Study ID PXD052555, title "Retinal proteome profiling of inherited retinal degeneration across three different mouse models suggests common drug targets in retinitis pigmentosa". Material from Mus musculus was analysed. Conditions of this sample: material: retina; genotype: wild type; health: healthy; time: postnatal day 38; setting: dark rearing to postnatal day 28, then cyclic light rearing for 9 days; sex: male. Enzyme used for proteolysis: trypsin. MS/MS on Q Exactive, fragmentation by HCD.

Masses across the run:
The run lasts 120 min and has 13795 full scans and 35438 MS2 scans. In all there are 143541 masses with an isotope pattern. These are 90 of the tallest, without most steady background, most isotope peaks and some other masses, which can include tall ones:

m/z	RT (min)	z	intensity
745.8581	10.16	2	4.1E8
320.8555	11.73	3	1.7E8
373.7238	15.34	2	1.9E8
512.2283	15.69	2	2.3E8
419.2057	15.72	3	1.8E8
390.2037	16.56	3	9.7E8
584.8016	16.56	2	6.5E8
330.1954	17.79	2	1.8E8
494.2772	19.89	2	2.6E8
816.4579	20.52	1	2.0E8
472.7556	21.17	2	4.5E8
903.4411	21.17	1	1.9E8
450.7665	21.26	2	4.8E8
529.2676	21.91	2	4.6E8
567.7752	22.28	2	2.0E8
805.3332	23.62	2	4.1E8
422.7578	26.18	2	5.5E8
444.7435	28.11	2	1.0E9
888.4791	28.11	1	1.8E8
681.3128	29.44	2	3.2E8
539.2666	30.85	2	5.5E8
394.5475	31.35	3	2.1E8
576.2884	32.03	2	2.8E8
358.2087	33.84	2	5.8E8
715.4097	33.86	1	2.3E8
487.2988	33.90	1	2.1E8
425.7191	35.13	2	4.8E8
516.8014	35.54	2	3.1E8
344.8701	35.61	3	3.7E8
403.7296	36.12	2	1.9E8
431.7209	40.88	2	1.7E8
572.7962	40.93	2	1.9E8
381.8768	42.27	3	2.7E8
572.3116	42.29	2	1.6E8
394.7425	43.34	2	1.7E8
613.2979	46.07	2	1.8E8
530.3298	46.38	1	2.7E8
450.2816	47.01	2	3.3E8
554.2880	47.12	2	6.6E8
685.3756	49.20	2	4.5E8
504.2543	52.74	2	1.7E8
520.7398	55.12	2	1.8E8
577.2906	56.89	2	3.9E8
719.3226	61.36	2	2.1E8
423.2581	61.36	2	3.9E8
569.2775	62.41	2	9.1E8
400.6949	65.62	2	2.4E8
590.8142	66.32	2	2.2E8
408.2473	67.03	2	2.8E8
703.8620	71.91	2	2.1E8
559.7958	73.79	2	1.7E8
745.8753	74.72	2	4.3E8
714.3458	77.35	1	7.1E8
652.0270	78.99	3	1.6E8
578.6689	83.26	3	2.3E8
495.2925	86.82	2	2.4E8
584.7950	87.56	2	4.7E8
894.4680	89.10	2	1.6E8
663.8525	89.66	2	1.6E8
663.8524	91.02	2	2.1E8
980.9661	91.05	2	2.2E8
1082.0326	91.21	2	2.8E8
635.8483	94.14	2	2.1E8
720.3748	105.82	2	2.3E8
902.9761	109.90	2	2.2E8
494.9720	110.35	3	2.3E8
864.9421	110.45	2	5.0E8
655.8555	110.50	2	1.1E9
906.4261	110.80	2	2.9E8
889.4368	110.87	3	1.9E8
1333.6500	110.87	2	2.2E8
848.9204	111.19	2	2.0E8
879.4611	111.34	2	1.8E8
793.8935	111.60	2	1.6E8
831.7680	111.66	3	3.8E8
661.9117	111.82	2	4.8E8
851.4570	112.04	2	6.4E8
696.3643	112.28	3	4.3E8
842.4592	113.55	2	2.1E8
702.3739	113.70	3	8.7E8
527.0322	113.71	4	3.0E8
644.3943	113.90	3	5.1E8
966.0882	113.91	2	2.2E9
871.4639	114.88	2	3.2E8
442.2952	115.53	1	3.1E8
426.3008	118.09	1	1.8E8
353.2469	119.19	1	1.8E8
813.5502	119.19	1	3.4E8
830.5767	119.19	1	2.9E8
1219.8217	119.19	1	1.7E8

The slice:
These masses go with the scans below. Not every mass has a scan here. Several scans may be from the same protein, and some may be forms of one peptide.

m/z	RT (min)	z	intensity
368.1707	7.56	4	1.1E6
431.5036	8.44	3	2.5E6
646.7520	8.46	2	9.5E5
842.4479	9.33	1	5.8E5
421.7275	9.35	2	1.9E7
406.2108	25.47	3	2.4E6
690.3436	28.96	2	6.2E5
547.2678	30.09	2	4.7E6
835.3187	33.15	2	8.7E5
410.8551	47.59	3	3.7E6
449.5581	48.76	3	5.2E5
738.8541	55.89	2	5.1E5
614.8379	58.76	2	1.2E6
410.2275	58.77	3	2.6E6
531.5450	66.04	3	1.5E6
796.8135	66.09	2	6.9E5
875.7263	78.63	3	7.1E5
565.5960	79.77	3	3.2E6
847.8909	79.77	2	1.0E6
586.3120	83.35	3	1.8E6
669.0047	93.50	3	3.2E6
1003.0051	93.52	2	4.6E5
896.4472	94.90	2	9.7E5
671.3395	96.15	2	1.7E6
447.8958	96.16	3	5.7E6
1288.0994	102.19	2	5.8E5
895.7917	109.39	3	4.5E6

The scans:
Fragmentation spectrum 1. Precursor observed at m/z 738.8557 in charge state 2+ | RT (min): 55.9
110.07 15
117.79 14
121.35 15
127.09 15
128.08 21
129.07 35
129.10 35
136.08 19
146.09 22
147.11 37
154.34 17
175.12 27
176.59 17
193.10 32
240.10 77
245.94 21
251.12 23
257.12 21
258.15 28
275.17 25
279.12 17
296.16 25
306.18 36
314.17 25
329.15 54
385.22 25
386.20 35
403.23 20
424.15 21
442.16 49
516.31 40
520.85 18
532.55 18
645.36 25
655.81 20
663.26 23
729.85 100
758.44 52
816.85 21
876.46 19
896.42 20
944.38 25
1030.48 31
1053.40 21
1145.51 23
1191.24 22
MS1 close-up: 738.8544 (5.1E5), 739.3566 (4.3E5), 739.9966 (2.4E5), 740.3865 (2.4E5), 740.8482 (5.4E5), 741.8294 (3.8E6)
Annotation:
  147.11 y(1) +K
  275.17 y(2) +Q
  403.23 y(3) +Q
  516.31 y(4) +I
  645.36 y(5) +E
  758.44 y(6) +L
  257.12 b(2) +QQ
  129.10 y(1)-H2O
  258.15 y(2)-NH3
  385.22 y(3)-H2O
  386.20 y(3)-NH3
  240.10 b(2)-NH3
  442.16 b(4)-NH3
  729.85 parent-H2O++
Rank 1: QQSDMELEIQQK - high, 99%
Source protein: Isoleucine--tRNA ligase, mitochondrial (Iars2, Q8BIJ6)

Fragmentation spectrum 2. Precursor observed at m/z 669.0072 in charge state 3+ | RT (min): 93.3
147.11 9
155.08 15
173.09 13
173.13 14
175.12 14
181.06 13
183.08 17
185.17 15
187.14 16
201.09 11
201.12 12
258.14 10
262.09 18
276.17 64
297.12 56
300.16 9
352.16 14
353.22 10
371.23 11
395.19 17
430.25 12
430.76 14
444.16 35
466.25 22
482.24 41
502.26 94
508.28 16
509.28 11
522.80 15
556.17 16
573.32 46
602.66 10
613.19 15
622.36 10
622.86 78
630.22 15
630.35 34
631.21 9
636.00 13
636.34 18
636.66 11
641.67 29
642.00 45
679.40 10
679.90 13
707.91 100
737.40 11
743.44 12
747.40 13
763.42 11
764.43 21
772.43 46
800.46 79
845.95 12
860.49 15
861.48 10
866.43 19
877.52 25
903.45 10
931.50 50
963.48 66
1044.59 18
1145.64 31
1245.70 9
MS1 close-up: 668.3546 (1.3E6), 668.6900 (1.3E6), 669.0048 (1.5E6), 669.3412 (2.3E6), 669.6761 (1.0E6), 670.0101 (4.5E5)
Annotation:
  175.12 y(1) +R
  276.17 y(2) +T
  502.26 y(4) +PE
  630.35 y(5) +K
  743.44 y(6) +L
  800.46 y(7) +G
  931.50 y(8) +M
  466.25 y(8)++
  1044.59 y(9) +I
  522.80 y(9)++
  1145.64 y(10) +T
  573.32 y(10)++
  622.86 y(11)++ +V
  679.40 y(12)++ +I
  707.91 y(13)++ +G
  772.43 y(14)++ +E
  845.95 y(15)++ +M[+15.9949]
  201.09 b(2) +EA
  763.42 y(14)-H2O++
  183.08 b(2)-H2O
  297.12 b(3)-H2O
  444.16 b(4)-H2O
  630.22 b(6)-H2O
  631.21 b(6)-NH3
  173.09 a(2)
  173.13 internal-VT-CO
  201.12 internal-VT
  262.09 internal-NM[+15.9949]
  300.16 internal-EGI
  371.23 internal-GIVT
Rank 1: EANM[+15.9949]EGIVTIMGLKPETR - high, 99%
Source protein: Neural cell adhesion molecule 1 (Ncam1, P13595)

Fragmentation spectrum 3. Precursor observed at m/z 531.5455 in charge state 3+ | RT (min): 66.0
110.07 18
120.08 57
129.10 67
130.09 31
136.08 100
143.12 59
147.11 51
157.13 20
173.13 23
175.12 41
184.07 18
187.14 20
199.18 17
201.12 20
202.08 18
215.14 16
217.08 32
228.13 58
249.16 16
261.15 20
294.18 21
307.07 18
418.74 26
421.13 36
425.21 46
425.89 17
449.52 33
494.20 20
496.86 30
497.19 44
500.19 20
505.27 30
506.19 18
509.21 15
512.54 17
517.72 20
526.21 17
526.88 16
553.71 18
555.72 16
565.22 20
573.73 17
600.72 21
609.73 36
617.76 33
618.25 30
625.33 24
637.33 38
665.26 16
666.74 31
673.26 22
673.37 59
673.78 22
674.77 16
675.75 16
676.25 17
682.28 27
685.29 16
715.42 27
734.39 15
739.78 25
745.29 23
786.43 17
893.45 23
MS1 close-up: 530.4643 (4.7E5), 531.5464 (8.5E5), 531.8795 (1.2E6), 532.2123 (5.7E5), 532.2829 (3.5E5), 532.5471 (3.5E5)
Annotation:
  147.11 y(1) +K
  261.15 y(2) +N
  517.72 y(8)++
  617.76 y(10)++ +AE
  682.28 y(11)++ +E
  739.78 y(12)++ +D
  129.10 y(1)-H2O
  130.09 y(1)-NH3
  509.21 y(8)-NH3++
  573.73 y(9)-NH3++
  202.08 a(2)
  136.08 immonium Y
Rank 1: NDEAEYVC[+57.0215]IAENK with a calcium ion in place of two protons (+37.947 Da) (unlocalised) - fairly high, 90%
Source protein: Neural cell adhesion molecule 1 (Ncam1, P13595)

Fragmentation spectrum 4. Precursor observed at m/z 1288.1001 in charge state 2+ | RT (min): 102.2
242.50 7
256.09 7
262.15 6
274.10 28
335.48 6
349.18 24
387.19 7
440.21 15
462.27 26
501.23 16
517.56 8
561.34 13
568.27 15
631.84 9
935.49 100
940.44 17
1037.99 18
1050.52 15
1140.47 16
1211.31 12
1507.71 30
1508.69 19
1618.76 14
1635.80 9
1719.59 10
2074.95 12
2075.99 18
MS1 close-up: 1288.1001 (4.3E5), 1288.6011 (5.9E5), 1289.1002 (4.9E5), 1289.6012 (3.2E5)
Annotation:
  262.15 y(2) +SR
  349.18 y(3) +S
  462.27 y(4) +L
  561.34 y(5) +V
  935.49 y(8) +PNY
  1050.52 y(9) +D
  1507.71 y(14)
  2074.95 y(19)
  1037.99 y(19)++
  274.10 b(2) +[+57.0215]-TD
  387.19 b(3) +L
  501.23 b(4) +N
  940.44 b(8)
  256.09 b(2)-H2O
  440.21 internal-DLNP
  568.27 internal-PDNLQ
Rank 1: [+57.0215]-TDLNPDNLQGGDDLDPNYVLSSR - medium, 75%
Source protein: Creatine kinase B-type (Ckb, Q04447), if the peptide is right

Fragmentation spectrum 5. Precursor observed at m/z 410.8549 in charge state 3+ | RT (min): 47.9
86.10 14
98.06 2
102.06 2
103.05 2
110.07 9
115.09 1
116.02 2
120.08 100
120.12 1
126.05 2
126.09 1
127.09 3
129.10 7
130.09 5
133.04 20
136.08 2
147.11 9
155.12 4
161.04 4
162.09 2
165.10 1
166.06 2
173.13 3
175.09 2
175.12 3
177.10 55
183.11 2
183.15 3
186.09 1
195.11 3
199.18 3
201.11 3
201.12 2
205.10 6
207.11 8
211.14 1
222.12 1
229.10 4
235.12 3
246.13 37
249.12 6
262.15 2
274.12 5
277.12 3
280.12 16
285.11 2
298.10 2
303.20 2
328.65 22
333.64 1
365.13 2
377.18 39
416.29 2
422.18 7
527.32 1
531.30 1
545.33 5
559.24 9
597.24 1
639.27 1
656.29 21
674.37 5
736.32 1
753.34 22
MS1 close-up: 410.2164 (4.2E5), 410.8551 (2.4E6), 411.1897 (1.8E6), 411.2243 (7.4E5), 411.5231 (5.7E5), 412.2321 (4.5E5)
Annotation:
  175.12 y(1) +R
  262.15 y(2) +S
  422.18 y(3) +C[+57.0215]
  559.24 y(4) +H
  280.12 y(4)++
  656.29 y(5) +P
  328.65 y(5)++
  753.34 y(6) +P
  377.18 y(6)++
  205.10 b(2) +GF
  365.13 b(3) +C[+57.0215]
  639.27 y(5)-NH3
  736.32 y(6)-NH3
  177.10 a(2)
  183.15 internal-LP-CO
  195.11 internal-PP
  211.14 internal-LP
  235.12 internal-PH
  246.13 internal-C[+57.0215]L-CO
  274.12 internal-C[+57.0215]L
  298.10 internal-HC[+57.0215]
  86.10 immonium L/I
  110.07 immonium H
  120.08 immonium F
  133.04 immonium C(cam)
Rank 1: GFC[+57.0215]LPPHC[+57.0215]SR - high, 99%
Source protein: Creatine kinase B-type (Ckb, Q04447)

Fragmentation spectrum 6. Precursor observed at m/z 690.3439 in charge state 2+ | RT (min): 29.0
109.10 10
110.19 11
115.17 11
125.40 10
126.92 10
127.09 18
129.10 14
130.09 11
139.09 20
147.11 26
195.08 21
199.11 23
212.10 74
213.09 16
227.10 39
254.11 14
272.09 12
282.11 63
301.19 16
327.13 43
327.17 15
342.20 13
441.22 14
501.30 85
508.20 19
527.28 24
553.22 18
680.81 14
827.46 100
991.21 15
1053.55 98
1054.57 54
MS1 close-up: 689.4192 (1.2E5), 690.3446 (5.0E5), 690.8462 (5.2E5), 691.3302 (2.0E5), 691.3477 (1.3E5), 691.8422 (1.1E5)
Annotation:
  147.11 y(1) +K
  501.30 y(5)
  827.46 y(8) +PTQ
  1053.55 y(10) +PE
  527.28 y(10)++
  212.10 b(2) +[+57.0215]-GP
  327.13 b(3) +D
  553.22 b(5) +PE
  129.10 y(1)-H2O
  130.09 y(1)-NH3
  199.11 internal-PT
  213.09 internal-PD
  227.10 internal-PE
  327.17 internal-PTQ
Rank 1: [+57.0215]-GPDPEPTQPGTVK - very low, 35%
Source protein: Neural cell adhesion molecule 1 (Ncam1, P13595), if the peptide is right

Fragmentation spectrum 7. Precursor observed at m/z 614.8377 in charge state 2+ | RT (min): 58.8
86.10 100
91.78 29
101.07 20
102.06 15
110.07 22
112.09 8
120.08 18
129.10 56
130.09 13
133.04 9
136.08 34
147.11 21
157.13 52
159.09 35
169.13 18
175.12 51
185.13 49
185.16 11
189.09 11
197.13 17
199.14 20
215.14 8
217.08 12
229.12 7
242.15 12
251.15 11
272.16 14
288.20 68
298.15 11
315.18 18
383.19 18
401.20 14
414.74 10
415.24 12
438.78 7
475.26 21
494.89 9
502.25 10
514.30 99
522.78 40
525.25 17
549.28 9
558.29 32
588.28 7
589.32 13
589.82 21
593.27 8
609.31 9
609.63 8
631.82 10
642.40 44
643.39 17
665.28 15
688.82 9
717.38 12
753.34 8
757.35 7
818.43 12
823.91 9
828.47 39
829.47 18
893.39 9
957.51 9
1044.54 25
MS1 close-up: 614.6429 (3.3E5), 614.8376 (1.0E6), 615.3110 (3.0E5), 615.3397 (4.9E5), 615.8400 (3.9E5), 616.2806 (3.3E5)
Annotation:
  175.12 y(1) +R
  288.20 y(2) +I
  514.30 y(4) +PE
  642.40 y(5) +K
  828.47 y(6) +W
  414.74 y(6)++
  957.51 y(7) +E
  1044.54 y(8) +S
  522.78 y(8)++
  558.29 y(9)++ +A
  185.13 b(2) +LA
  272.16 b(3) +S
  401.20 b(4) +E
  383.19 b(4)-H2O
  157.13 a(2)
  189.09 internal-SE-CO
  217.08 internal-SE
  315.18 internal-WK
  86.10 immonium L/I
  102.06 immonium E
  112.09 immonium R-NH3
  159.09 immonium W
Rank 1: LASEWKPEIR - high, 99%
Source protein: Neural cell adhesion molecule 1 (Ncam1, P13595)

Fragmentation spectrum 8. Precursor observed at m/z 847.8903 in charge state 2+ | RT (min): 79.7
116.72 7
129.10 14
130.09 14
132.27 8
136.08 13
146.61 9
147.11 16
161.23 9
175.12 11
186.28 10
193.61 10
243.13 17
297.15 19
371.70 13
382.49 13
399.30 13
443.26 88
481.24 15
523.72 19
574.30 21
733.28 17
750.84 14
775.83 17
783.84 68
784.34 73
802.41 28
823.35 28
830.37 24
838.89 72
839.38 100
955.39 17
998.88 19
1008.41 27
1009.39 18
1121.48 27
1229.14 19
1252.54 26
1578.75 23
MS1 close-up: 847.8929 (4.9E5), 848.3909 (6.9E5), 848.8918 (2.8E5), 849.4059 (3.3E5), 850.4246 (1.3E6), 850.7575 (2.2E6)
Annotation:
  147.11 y(1) +K
  443.26 y(4) +PAQ
  574.30 y(5) +M
  802.41 y(7) +DL
  955.39 y(8) +D[+37.9469]
  243.13 b(2) +LE
  1008.41 b(9)
  1121.48 b(10) +L
  1252.54 b(11) +M
  129.10 y(1)-H2O
  130.09 y(1)-NH3
  838.89 parent-H2O++
  839.38 parent-NH3++
  297.15 internal-PAQ
Rank 1: LEQGQAIDDLMPAQK and a calcium ion in place of two protons (+37.947 Da), position not fixed by the fragments - fairly high, 90%
Source protein: Creatine kinase B-type (Ckb, Q04447)

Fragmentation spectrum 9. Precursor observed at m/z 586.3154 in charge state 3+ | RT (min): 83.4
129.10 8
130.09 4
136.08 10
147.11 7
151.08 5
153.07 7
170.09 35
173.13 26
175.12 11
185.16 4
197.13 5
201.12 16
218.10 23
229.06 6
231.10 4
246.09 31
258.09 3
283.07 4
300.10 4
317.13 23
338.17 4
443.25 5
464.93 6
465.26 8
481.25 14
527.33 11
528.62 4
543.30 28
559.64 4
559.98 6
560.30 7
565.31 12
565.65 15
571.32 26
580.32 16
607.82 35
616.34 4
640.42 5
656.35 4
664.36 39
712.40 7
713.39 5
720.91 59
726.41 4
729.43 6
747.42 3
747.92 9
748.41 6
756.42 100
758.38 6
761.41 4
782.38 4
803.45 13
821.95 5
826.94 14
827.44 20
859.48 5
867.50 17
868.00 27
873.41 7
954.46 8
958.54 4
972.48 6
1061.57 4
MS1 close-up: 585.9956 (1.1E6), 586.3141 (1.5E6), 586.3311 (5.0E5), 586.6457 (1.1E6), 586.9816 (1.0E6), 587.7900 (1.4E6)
Annotation:
  175.12 y(1) +R
  607.82 y(10)++
  664.36 y(11)++ +L
  720.91 y(12)++ +L
  756.42 y(13)++ +A
  821.95 y(14)++ +M
  246.09 b(2) +NM
  317.13 b(3) +A
  543.30 b(5) +LL
  758.38 b(7) +SQ
  712.40 y(12)-NH3++
  747.42 y(13)-H2O++
  229.06 b(2)-NH3
  300.10 b(3)-NH3
  218.10 a(2)
  173.13 internal-LS-CO
  201.12 internal-LS
  136.08 immonium Y
Rank 1: NMALLSQLYHSPARR - high, 99%
Source protein: ELAV-like protein 1 (Elavl1, P70372)

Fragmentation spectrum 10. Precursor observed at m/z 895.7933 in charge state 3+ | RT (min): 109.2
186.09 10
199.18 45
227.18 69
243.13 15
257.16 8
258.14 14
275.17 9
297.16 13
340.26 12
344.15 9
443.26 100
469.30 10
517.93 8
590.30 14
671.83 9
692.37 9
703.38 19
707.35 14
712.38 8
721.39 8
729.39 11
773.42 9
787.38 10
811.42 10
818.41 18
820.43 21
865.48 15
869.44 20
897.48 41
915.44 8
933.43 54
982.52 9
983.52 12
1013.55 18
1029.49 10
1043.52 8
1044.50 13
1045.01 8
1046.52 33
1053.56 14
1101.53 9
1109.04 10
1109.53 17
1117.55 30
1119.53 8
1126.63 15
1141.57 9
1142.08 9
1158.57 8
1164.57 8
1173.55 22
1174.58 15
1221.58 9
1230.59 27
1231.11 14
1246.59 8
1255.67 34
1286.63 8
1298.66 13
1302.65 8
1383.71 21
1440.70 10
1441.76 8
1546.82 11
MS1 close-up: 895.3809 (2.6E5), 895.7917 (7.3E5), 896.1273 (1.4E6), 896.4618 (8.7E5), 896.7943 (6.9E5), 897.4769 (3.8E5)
Annotation:
  275.17 y(2) +QK
  443.26 y(4) +PA
  590.30 y(5) +M[+15.9949]
  703.38 y(6) +L
  818.41 y(7) +D
  933.43 y(8) +D
  1046.52 y(9) +I
  1117.55 y(10) +A
  1043.52 y(18)++
  1109.04 y(19)++ +M
  1173.55 y(20)++ +E
  1286.63 y(22)++ +LI
  227.18 b(2) +LL
  340.26 b(3) +I
  469.30 b(4) +E
  729.39 b(6) +ME
  1013.55 b(8) +QR
  1126.63 b(9) +L
  1255.67 b(10) +E
  692.37 b(11)++ +Q
  820.43 b(14)++ +GQA
  257.16 y(2)-H2O
  258.14 y(2)-NH3
  869.44 y(8)-CH4SO
  982.52 y(9)-CH4SO
  1029.49 y(9)-NH3
  1053.56 y(10)-CH4SO
  1221.58 y(21)-NH3++
  811.42 b(14)-H2O++
  199.18 a(2)
  186.09 internal-QG
  243.13 internal-IE
  297.16 internal-PAQ
  344.15 internal-IDD
  1109.53 y(19)++ 13C
Rank 1: LLIEMEQRLEQGQAIDDLM[+15.9949]PAQK - high, 99%
Source protein: Creatine kinase B-type (Ckb, Q04447)

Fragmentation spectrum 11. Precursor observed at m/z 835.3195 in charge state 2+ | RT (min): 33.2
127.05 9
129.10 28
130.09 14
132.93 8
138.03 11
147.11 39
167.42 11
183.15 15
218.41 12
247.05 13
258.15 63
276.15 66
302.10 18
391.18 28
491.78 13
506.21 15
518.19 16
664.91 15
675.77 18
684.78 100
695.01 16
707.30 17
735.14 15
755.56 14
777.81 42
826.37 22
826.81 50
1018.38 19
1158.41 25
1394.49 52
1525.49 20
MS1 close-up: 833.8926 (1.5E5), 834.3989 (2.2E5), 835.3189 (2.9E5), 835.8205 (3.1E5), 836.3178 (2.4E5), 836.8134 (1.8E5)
Annotation:
  147.11 y(1) +K
  276.15 y(2) +E
  391.18 y(3) +D
  506.21 y(4) +D
  1158.41 y(9)
  684.78 y(11)++ +PI
  777.81 y(13)++ +GE
  302.10 b(3) +DGE
  1394.49 b(12)
  129.10 y(1)-H2O
  130.09 y(1)-NH3
  258.15 y(2)-H2O
  675.77 y(11)-H2O++
  826.81 parent-NH3++
Rank 1: DGEPIENEEEDDEK + a sodium ion in place of a proton (+21.982 Da) (site open) - fairly high, 90%
Source protein: Neural cell adhesion molecule 1 (Ncam1, P13595)

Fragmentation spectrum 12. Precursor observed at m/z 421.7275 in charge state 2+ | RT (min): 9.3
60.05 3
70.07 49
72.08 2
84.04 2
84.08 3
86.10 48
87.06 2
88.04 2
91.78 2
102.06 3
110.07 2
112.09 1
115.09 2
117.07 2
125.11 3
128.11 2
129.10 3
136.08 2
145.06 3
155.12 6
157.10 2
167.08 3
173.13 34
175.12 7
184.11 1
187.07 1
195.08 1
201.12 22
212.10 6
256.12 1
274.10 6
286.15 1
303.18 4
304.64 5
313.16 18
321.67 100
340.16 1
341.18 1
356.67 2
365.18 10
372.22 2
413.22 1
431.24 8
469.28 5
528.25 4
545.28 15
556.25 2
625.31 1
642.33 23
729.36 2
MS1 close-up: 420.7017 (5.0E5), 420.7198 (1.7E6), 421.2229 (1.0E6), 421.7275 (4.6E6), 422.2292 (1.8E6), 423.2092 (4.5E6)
Annotation:
  175.12 y(1) +R
  303.18 y(2) +Q
  431.24 y(3) +Q
  545.28 y(4) +N
  642.33 y(5) +P
  321.67 y(5)++
  729.36 y(6) +S
  365.18 y(6)++
  201.12 b(2) +LS
  286.15 y(2)-NH3
  413.22 y(3)-H2O
  528.25 y(4)-NH3
  625.31 y(5)-NH3
  313.16 y(5)-NH3++
  356.67 y(6)-NH3++
  173.13 a(2)
  184.11 internal-PN-CO
  212.10 internal-PN
  340.16 internal-PNQ
  60.05 immonium S
  70.07 immonium P
  84.04 immonium Q-NH3
  86.10 immonium L/I
  87.06 immonium N
  112.09 immonium R-NH3
Rank 1: LSPNQQR - high, 99%
Source protein: Neural cell adhesion molecule 1 (Ncam1, P13595)

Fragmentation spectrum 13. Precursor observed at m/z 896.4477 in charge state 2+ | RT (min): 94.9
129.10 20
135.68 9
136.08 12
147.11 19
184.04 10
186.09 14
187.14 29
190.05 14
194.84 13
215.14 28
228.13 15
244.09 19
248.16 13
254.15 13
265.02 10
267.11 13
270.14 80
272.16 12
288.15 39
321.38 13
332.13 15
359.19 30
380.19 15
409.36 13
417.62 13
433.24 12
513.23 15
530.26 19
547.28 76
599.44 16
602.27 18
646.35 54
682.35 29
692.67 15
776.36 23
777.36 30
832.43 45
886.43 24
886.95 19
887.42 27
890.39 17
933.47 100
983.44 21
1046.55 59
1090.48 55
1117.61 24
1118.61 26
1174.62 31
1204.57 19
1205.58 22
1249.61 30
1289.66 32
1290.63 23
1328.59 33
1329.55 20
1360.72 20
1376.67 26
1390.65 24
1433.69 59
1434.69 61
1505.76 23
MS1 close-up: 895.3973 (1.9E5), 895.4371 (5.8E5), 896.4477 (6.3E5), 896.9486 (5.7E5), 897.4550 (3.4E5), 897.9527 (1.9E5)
Annotation:
  147.11 y(1) +K
  248.16 y(2) +T
  433.24 y(4) +NA
  547.28 y(5) +N
  646.35 y(6) +V
  832.43 y(7) +W
  933.47 y(8) +T
  1046.55 y(9) +L
  1117.61 y(10) +A
  1174.62 y(11) +G
  1289.66 y(12) +D
  1376.67 y(13) +S
  1433.69 y(14) +G
  288.15 b(3) +SSL
  359.19 b(4) +A
  129.10 y(1)-H2O
  530.26 y(5)-NH3
  270.14 b(3)-H2O
  186.09 internal-NA
  187.14 internal-LT-CO
  215.14 internal-LT
  244.09 internal-DGA
  254.15 internal-SLA-H2O
  272.16 internal-SLA
  1118.61 y(10) 13C
  1434.69 y(14) 13C
Rank 1: SSLAGSDGALTWVNNATK - high, 99%
Source protein: DNA topoisomerase 2-beta (Top2b, Q64511)

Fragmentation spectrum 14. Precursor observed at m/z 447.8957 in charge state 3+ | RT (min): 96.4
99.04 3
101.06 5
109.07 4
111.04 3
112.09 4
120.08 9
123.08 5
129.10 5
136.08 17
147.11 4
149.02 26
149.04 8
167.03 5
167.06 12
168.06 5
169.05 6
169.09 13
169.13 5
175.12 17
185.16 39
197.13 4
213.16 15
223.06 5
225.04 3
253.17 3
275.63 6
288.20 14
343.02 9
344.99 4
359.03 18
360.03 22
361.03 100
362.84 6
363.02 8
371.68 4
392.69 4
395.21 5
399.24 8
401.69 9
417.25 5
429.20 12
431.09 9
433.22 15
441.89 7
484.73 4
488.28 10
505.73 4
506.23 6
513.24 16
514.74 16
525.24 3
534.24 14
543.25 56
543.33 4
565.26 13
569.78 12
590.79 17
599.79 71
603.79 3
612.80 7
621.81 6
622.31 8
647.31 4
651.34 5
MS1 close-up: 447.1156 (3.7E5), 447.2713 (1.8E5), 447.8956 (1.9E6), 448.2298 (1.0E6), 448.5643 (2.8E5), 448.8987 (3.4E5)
Annotation:
  175.12 y(1) +R
  288.20 y(2) +L
  417.25 y(3) +E
  488.28 y(4) +A
  651.34 y(5) +Y
  514.74 y(8)++ +PE[+37.9469]L
  565.26 y(9)++ +T
  621.81 y(10)++ +L
  213.16 b(2) +VL
  399.24 y(3)-H2O
  505.73 y(8)-H2O++
  612.80 y(10)-H2O++
  185.16 a(2)
  441.89 parent-H2O+++
  112.09 immonium R-NH3
  136.08 immonium Y
  622.31 y(10)++ 13C
Rank 1: VLTPELYAELR plus a calcium ion in place of two protons (+37.947 Da), site not determined - fairly high, 90%
Source protein: Creatine kinase B-type (Ckb, Q04447)

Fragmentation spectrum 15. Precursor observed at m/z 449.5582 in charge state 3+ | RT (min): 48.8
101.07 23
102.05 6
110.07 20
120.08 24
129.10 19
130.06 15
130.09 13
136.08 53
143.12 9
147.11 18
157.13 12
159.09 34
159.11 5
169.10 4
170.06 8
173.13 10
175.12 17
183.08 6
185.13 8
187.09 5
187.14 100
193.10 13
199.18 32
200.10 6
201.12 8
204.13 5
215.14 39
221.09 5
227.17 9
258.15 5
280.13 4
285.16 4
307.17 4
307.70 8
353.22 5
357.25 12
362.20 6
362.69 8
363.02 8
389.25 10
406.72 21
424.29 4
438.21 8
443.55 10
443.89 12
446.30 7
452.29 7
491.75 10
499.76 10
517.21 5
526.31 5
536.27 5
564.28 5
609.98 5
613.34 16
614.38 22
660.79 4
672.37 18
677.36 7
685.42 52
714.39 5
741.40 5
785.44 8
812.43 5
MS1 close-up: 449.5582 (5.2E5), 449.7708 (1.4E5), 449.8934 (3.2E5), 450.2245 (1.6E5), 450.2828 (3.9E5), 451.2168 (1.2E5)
Annotation:
  175.12 y(1) +R
  389.25 y(3) +TL
  526.31 y(4) +H
  613.34 y(5) +S
  307.17 y(5)++
  741.40 y(6) +Q
  812.43 y(7) +A
  406.72 y(7)++
  499.76 y(8)++ +W
  362.20 y(6)-H2O++
  362.69 y(6)-NH3++
  517.21 b(4)-H2O
  101.07 a(1)
  443.55 parent-H2O+++
  443.89 parent-NH3+++
  110.07 immonium H
  136.08 immonium Y
  159.09 immonium W
Rank 1: QGYWAQSHTLR - high, 99%
Source protein: TBC1 domain family member 24 (Tbc1d24, Q3UUG6)

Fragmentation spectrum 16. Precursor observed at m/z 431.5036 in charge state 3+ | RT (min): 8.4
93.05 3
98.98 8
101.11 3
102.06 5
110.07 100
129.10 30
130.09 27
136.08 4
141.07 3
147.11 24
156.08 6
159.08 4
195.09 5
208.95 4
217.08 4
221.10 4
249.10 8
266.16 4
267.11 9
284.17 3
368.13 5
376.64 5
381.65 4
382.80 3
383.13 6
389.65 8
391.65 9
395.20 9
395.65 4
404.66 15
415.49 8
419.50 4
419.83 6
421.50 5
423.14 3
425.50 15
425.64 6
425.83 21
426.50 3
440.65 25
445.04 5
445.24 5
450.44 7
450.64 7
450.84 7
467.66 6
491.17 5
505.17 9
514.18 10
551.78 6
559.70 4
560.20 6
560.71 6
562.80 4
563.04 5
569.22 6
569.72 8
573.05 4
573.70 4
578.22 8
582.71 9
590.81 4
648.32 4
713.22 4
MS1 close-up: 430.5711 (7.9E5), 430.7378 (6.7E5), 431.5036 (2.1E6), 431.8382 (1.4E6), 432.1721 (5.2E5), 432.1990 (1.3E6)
Annotation:
  147.11 y(1) +K
  284.17 y(2) +H
  578.22 y(10)++
  195.09 b(2) +HG
  440.65 b(8)++
  505.17 b(9)++ +E
  573.70 b(10)++ +H
  129.10 y(1)-H2O
  130.09 y(1)-NH3
  266.16 y(2)-H2O
  395.20 y(3)-H2O
  569.22 y(10)-H2O++
  425.50 parent-H2O+++
  425.83 parent-NH3+++
  249.10 internal-EH-H2O
  267.11 internal-EH
  101.11 immonium K
  102.06 immonium E
  110.07 immonium H
  136.08 immonium Y
  569.72 y(10)-H2O++ 13C
Rank 1: HGGYQPSDEHK, carrying a calcium ion in place of two protons (+37.947 Da) at an undetermined site - fairly high, 90%
Source protein: Creatine kinase B-type (Ckb, Q04447)

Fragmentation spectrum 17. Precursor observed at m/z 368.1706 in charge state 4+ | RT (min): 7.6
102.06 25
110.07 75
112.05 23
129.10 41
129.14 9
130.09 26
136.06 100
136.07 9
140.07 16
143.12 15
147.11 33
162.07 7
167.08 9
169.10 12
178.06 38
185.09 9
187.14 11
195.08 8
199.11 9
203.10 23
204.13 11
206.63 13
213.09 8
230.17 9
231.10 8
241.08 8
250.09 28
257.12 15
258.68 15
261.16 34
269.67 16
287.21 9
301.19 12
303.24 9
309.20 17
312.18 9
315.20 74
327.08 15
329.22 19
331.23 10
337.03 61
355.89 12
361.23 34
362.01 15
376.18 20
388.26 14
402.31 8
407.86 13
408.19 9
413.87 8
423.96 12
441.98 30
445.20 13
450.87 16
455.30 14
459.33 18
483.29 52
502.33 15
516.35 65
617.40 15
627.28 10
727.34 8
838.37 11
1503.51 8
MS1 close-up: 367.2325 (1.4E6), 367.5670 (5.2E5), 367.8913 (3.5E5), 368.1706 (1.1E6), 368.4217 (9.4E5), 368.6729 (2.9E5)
Annotation:
  147.11 y(1) +K
  204.13 y(2) +G
  261.16 y(3) +G
  376.18 y(4) +D
  257.12 y(5)++ +H
  627.28 y(6) +N
  231.10 b(2) +TE
  129.10 y(1)-H2O
  130.09 y(1)-NH3
  213.09 b(2)-H2O
  203.10 a(2)
  102.06 immonium E
  110.07 immonium H
Rank 1: TEEERTPNHDGGK - high, 99%
Source protein: Neural cell adhesion molecule 1 (Ncam1, P13595)

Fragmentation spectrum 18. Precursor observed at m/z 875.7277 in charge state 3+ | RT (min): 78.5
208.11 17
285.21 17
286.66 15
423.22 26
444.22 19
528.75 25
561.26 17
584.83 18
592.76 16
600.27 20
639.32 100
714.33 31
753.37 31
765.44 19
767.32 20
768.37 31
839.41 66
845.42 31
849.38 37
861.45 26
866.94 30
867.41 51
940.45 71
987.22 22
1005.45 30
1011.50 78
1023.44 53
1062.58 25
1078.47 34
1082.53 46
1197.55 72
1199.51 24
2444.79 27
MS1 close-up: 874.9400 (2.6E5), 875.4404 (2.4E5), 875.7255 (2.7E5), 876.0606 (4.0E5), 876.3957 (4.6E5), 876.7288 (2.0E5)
Annotation: no assignments
Rank 1: unknown

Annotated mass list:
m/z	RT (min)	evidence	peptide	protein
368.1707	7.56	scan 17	TEEERTPNHDGGK	Ncam1
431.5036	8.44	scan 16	HGGYQPSDEHK with a calcium ion in place of two protons (+37.947 Da); the site is not settled	Ckb
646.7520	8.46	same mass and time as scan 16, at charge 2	HGGYQPSDEHK + a calcium ion in place of two protons (+37.947 Da) (site open)	Ckb
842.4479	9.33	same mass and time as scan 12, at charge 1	LSPNQQR	Ncam1
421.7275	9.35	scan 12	LSPNQQR	Ncam1
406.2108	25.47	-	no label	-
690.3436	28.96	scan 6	[+57.0215]-GPDPEPTQPGTVK (only a guess)	Ncam1, if the peptide is right
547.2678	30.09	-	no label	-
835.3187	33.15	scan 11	DGEPIENEEEDDEK plus a sodium ion in place of a proton (+21.982 Da), site not determined	Ncam1
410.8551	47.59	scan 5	GFC[+57.0215]LPPHC[+57.0215]SR	Ckb
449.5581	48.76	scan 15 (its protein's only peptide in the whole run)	QGYWAQSHTLR	Tbc1d24 (rests on one peptide)
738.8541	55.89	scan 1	QQSDMELEIQQK	Iars2
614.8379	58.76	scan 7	LASEWKPEIR	Ncam1
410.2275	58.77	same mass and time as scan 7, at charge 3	LASEWKPEIR	Ncam1
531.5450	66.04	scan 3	NDEAEYVC[+57.0215]IAENK with a calcium ion in place of two protons (+37.947 Da) (unlocalised)	Ncam1
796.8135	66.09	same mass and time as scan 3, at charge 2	NDEAEYVC[+57.0215]IAENK with a calcium ion in place of two protons (+37.947 Da); the site is not settled	Ncam1
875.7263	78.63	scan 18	no label	-
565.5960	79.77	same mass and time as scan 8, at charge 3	LEQGQAIDDLMPAQK + a calcium ion in place of two protons (+37.947 Da) (site open)	Ckb
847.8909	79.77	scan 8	LEQGQAIDDLMPAQK, carrying a calcium ion in place of two protons (+37.947 Da) at an undetermined site	Ckb
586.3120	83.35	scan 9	NMALLSQLYHSPARR	Elavl1
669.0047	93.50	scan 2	EANM[+15.9949]EGIVTIMGLKPETR	Ncam1
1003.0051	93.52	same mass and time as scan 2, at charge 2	EANM[+15.9949]EGIVTIMGLKPETR	Ncam1
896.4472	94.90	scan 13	SSLAGSDGALTWVNNATK	Top2b
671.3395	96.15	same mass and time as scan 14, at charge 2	VLTPELYAELR plus a calcium ion in place of two protons (+37.947 Da), site not determined	Ckb
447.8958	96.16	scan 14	VLTPELYAELR + a calcium ion in place of two protons (+37.947 Da) (site open)	Ckb
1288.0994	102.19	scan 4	[+57.0215]-TDLNPDNLQGGDDLDPNYVLSSR (uncertain)	Ckb, if the peptide is right
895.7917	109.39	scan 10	LLIEMEQRLEQGQAIDDLM[+15.9949]PAQK	Ckb

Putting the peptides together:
- Scans 2, 3, 7, 11, 12 and 17: 6 peptides of Neural cell adhesion molecule 1 (Ncam1, P13595). These scans cover residues 62-68, 250-263, 281-293, 555-572, 642-651 and 783-795 of its 1115 residues. Scan 6 may belong here too.
- Scans 5, 8, 10, 14 and 16: 5 peptides of Creatine kinase B-type (Ckb, Q04447). These scans cover residues 33-43, 97-107, 139-148 and 359-381 of its 381 residues. Scan 4 may belong here too.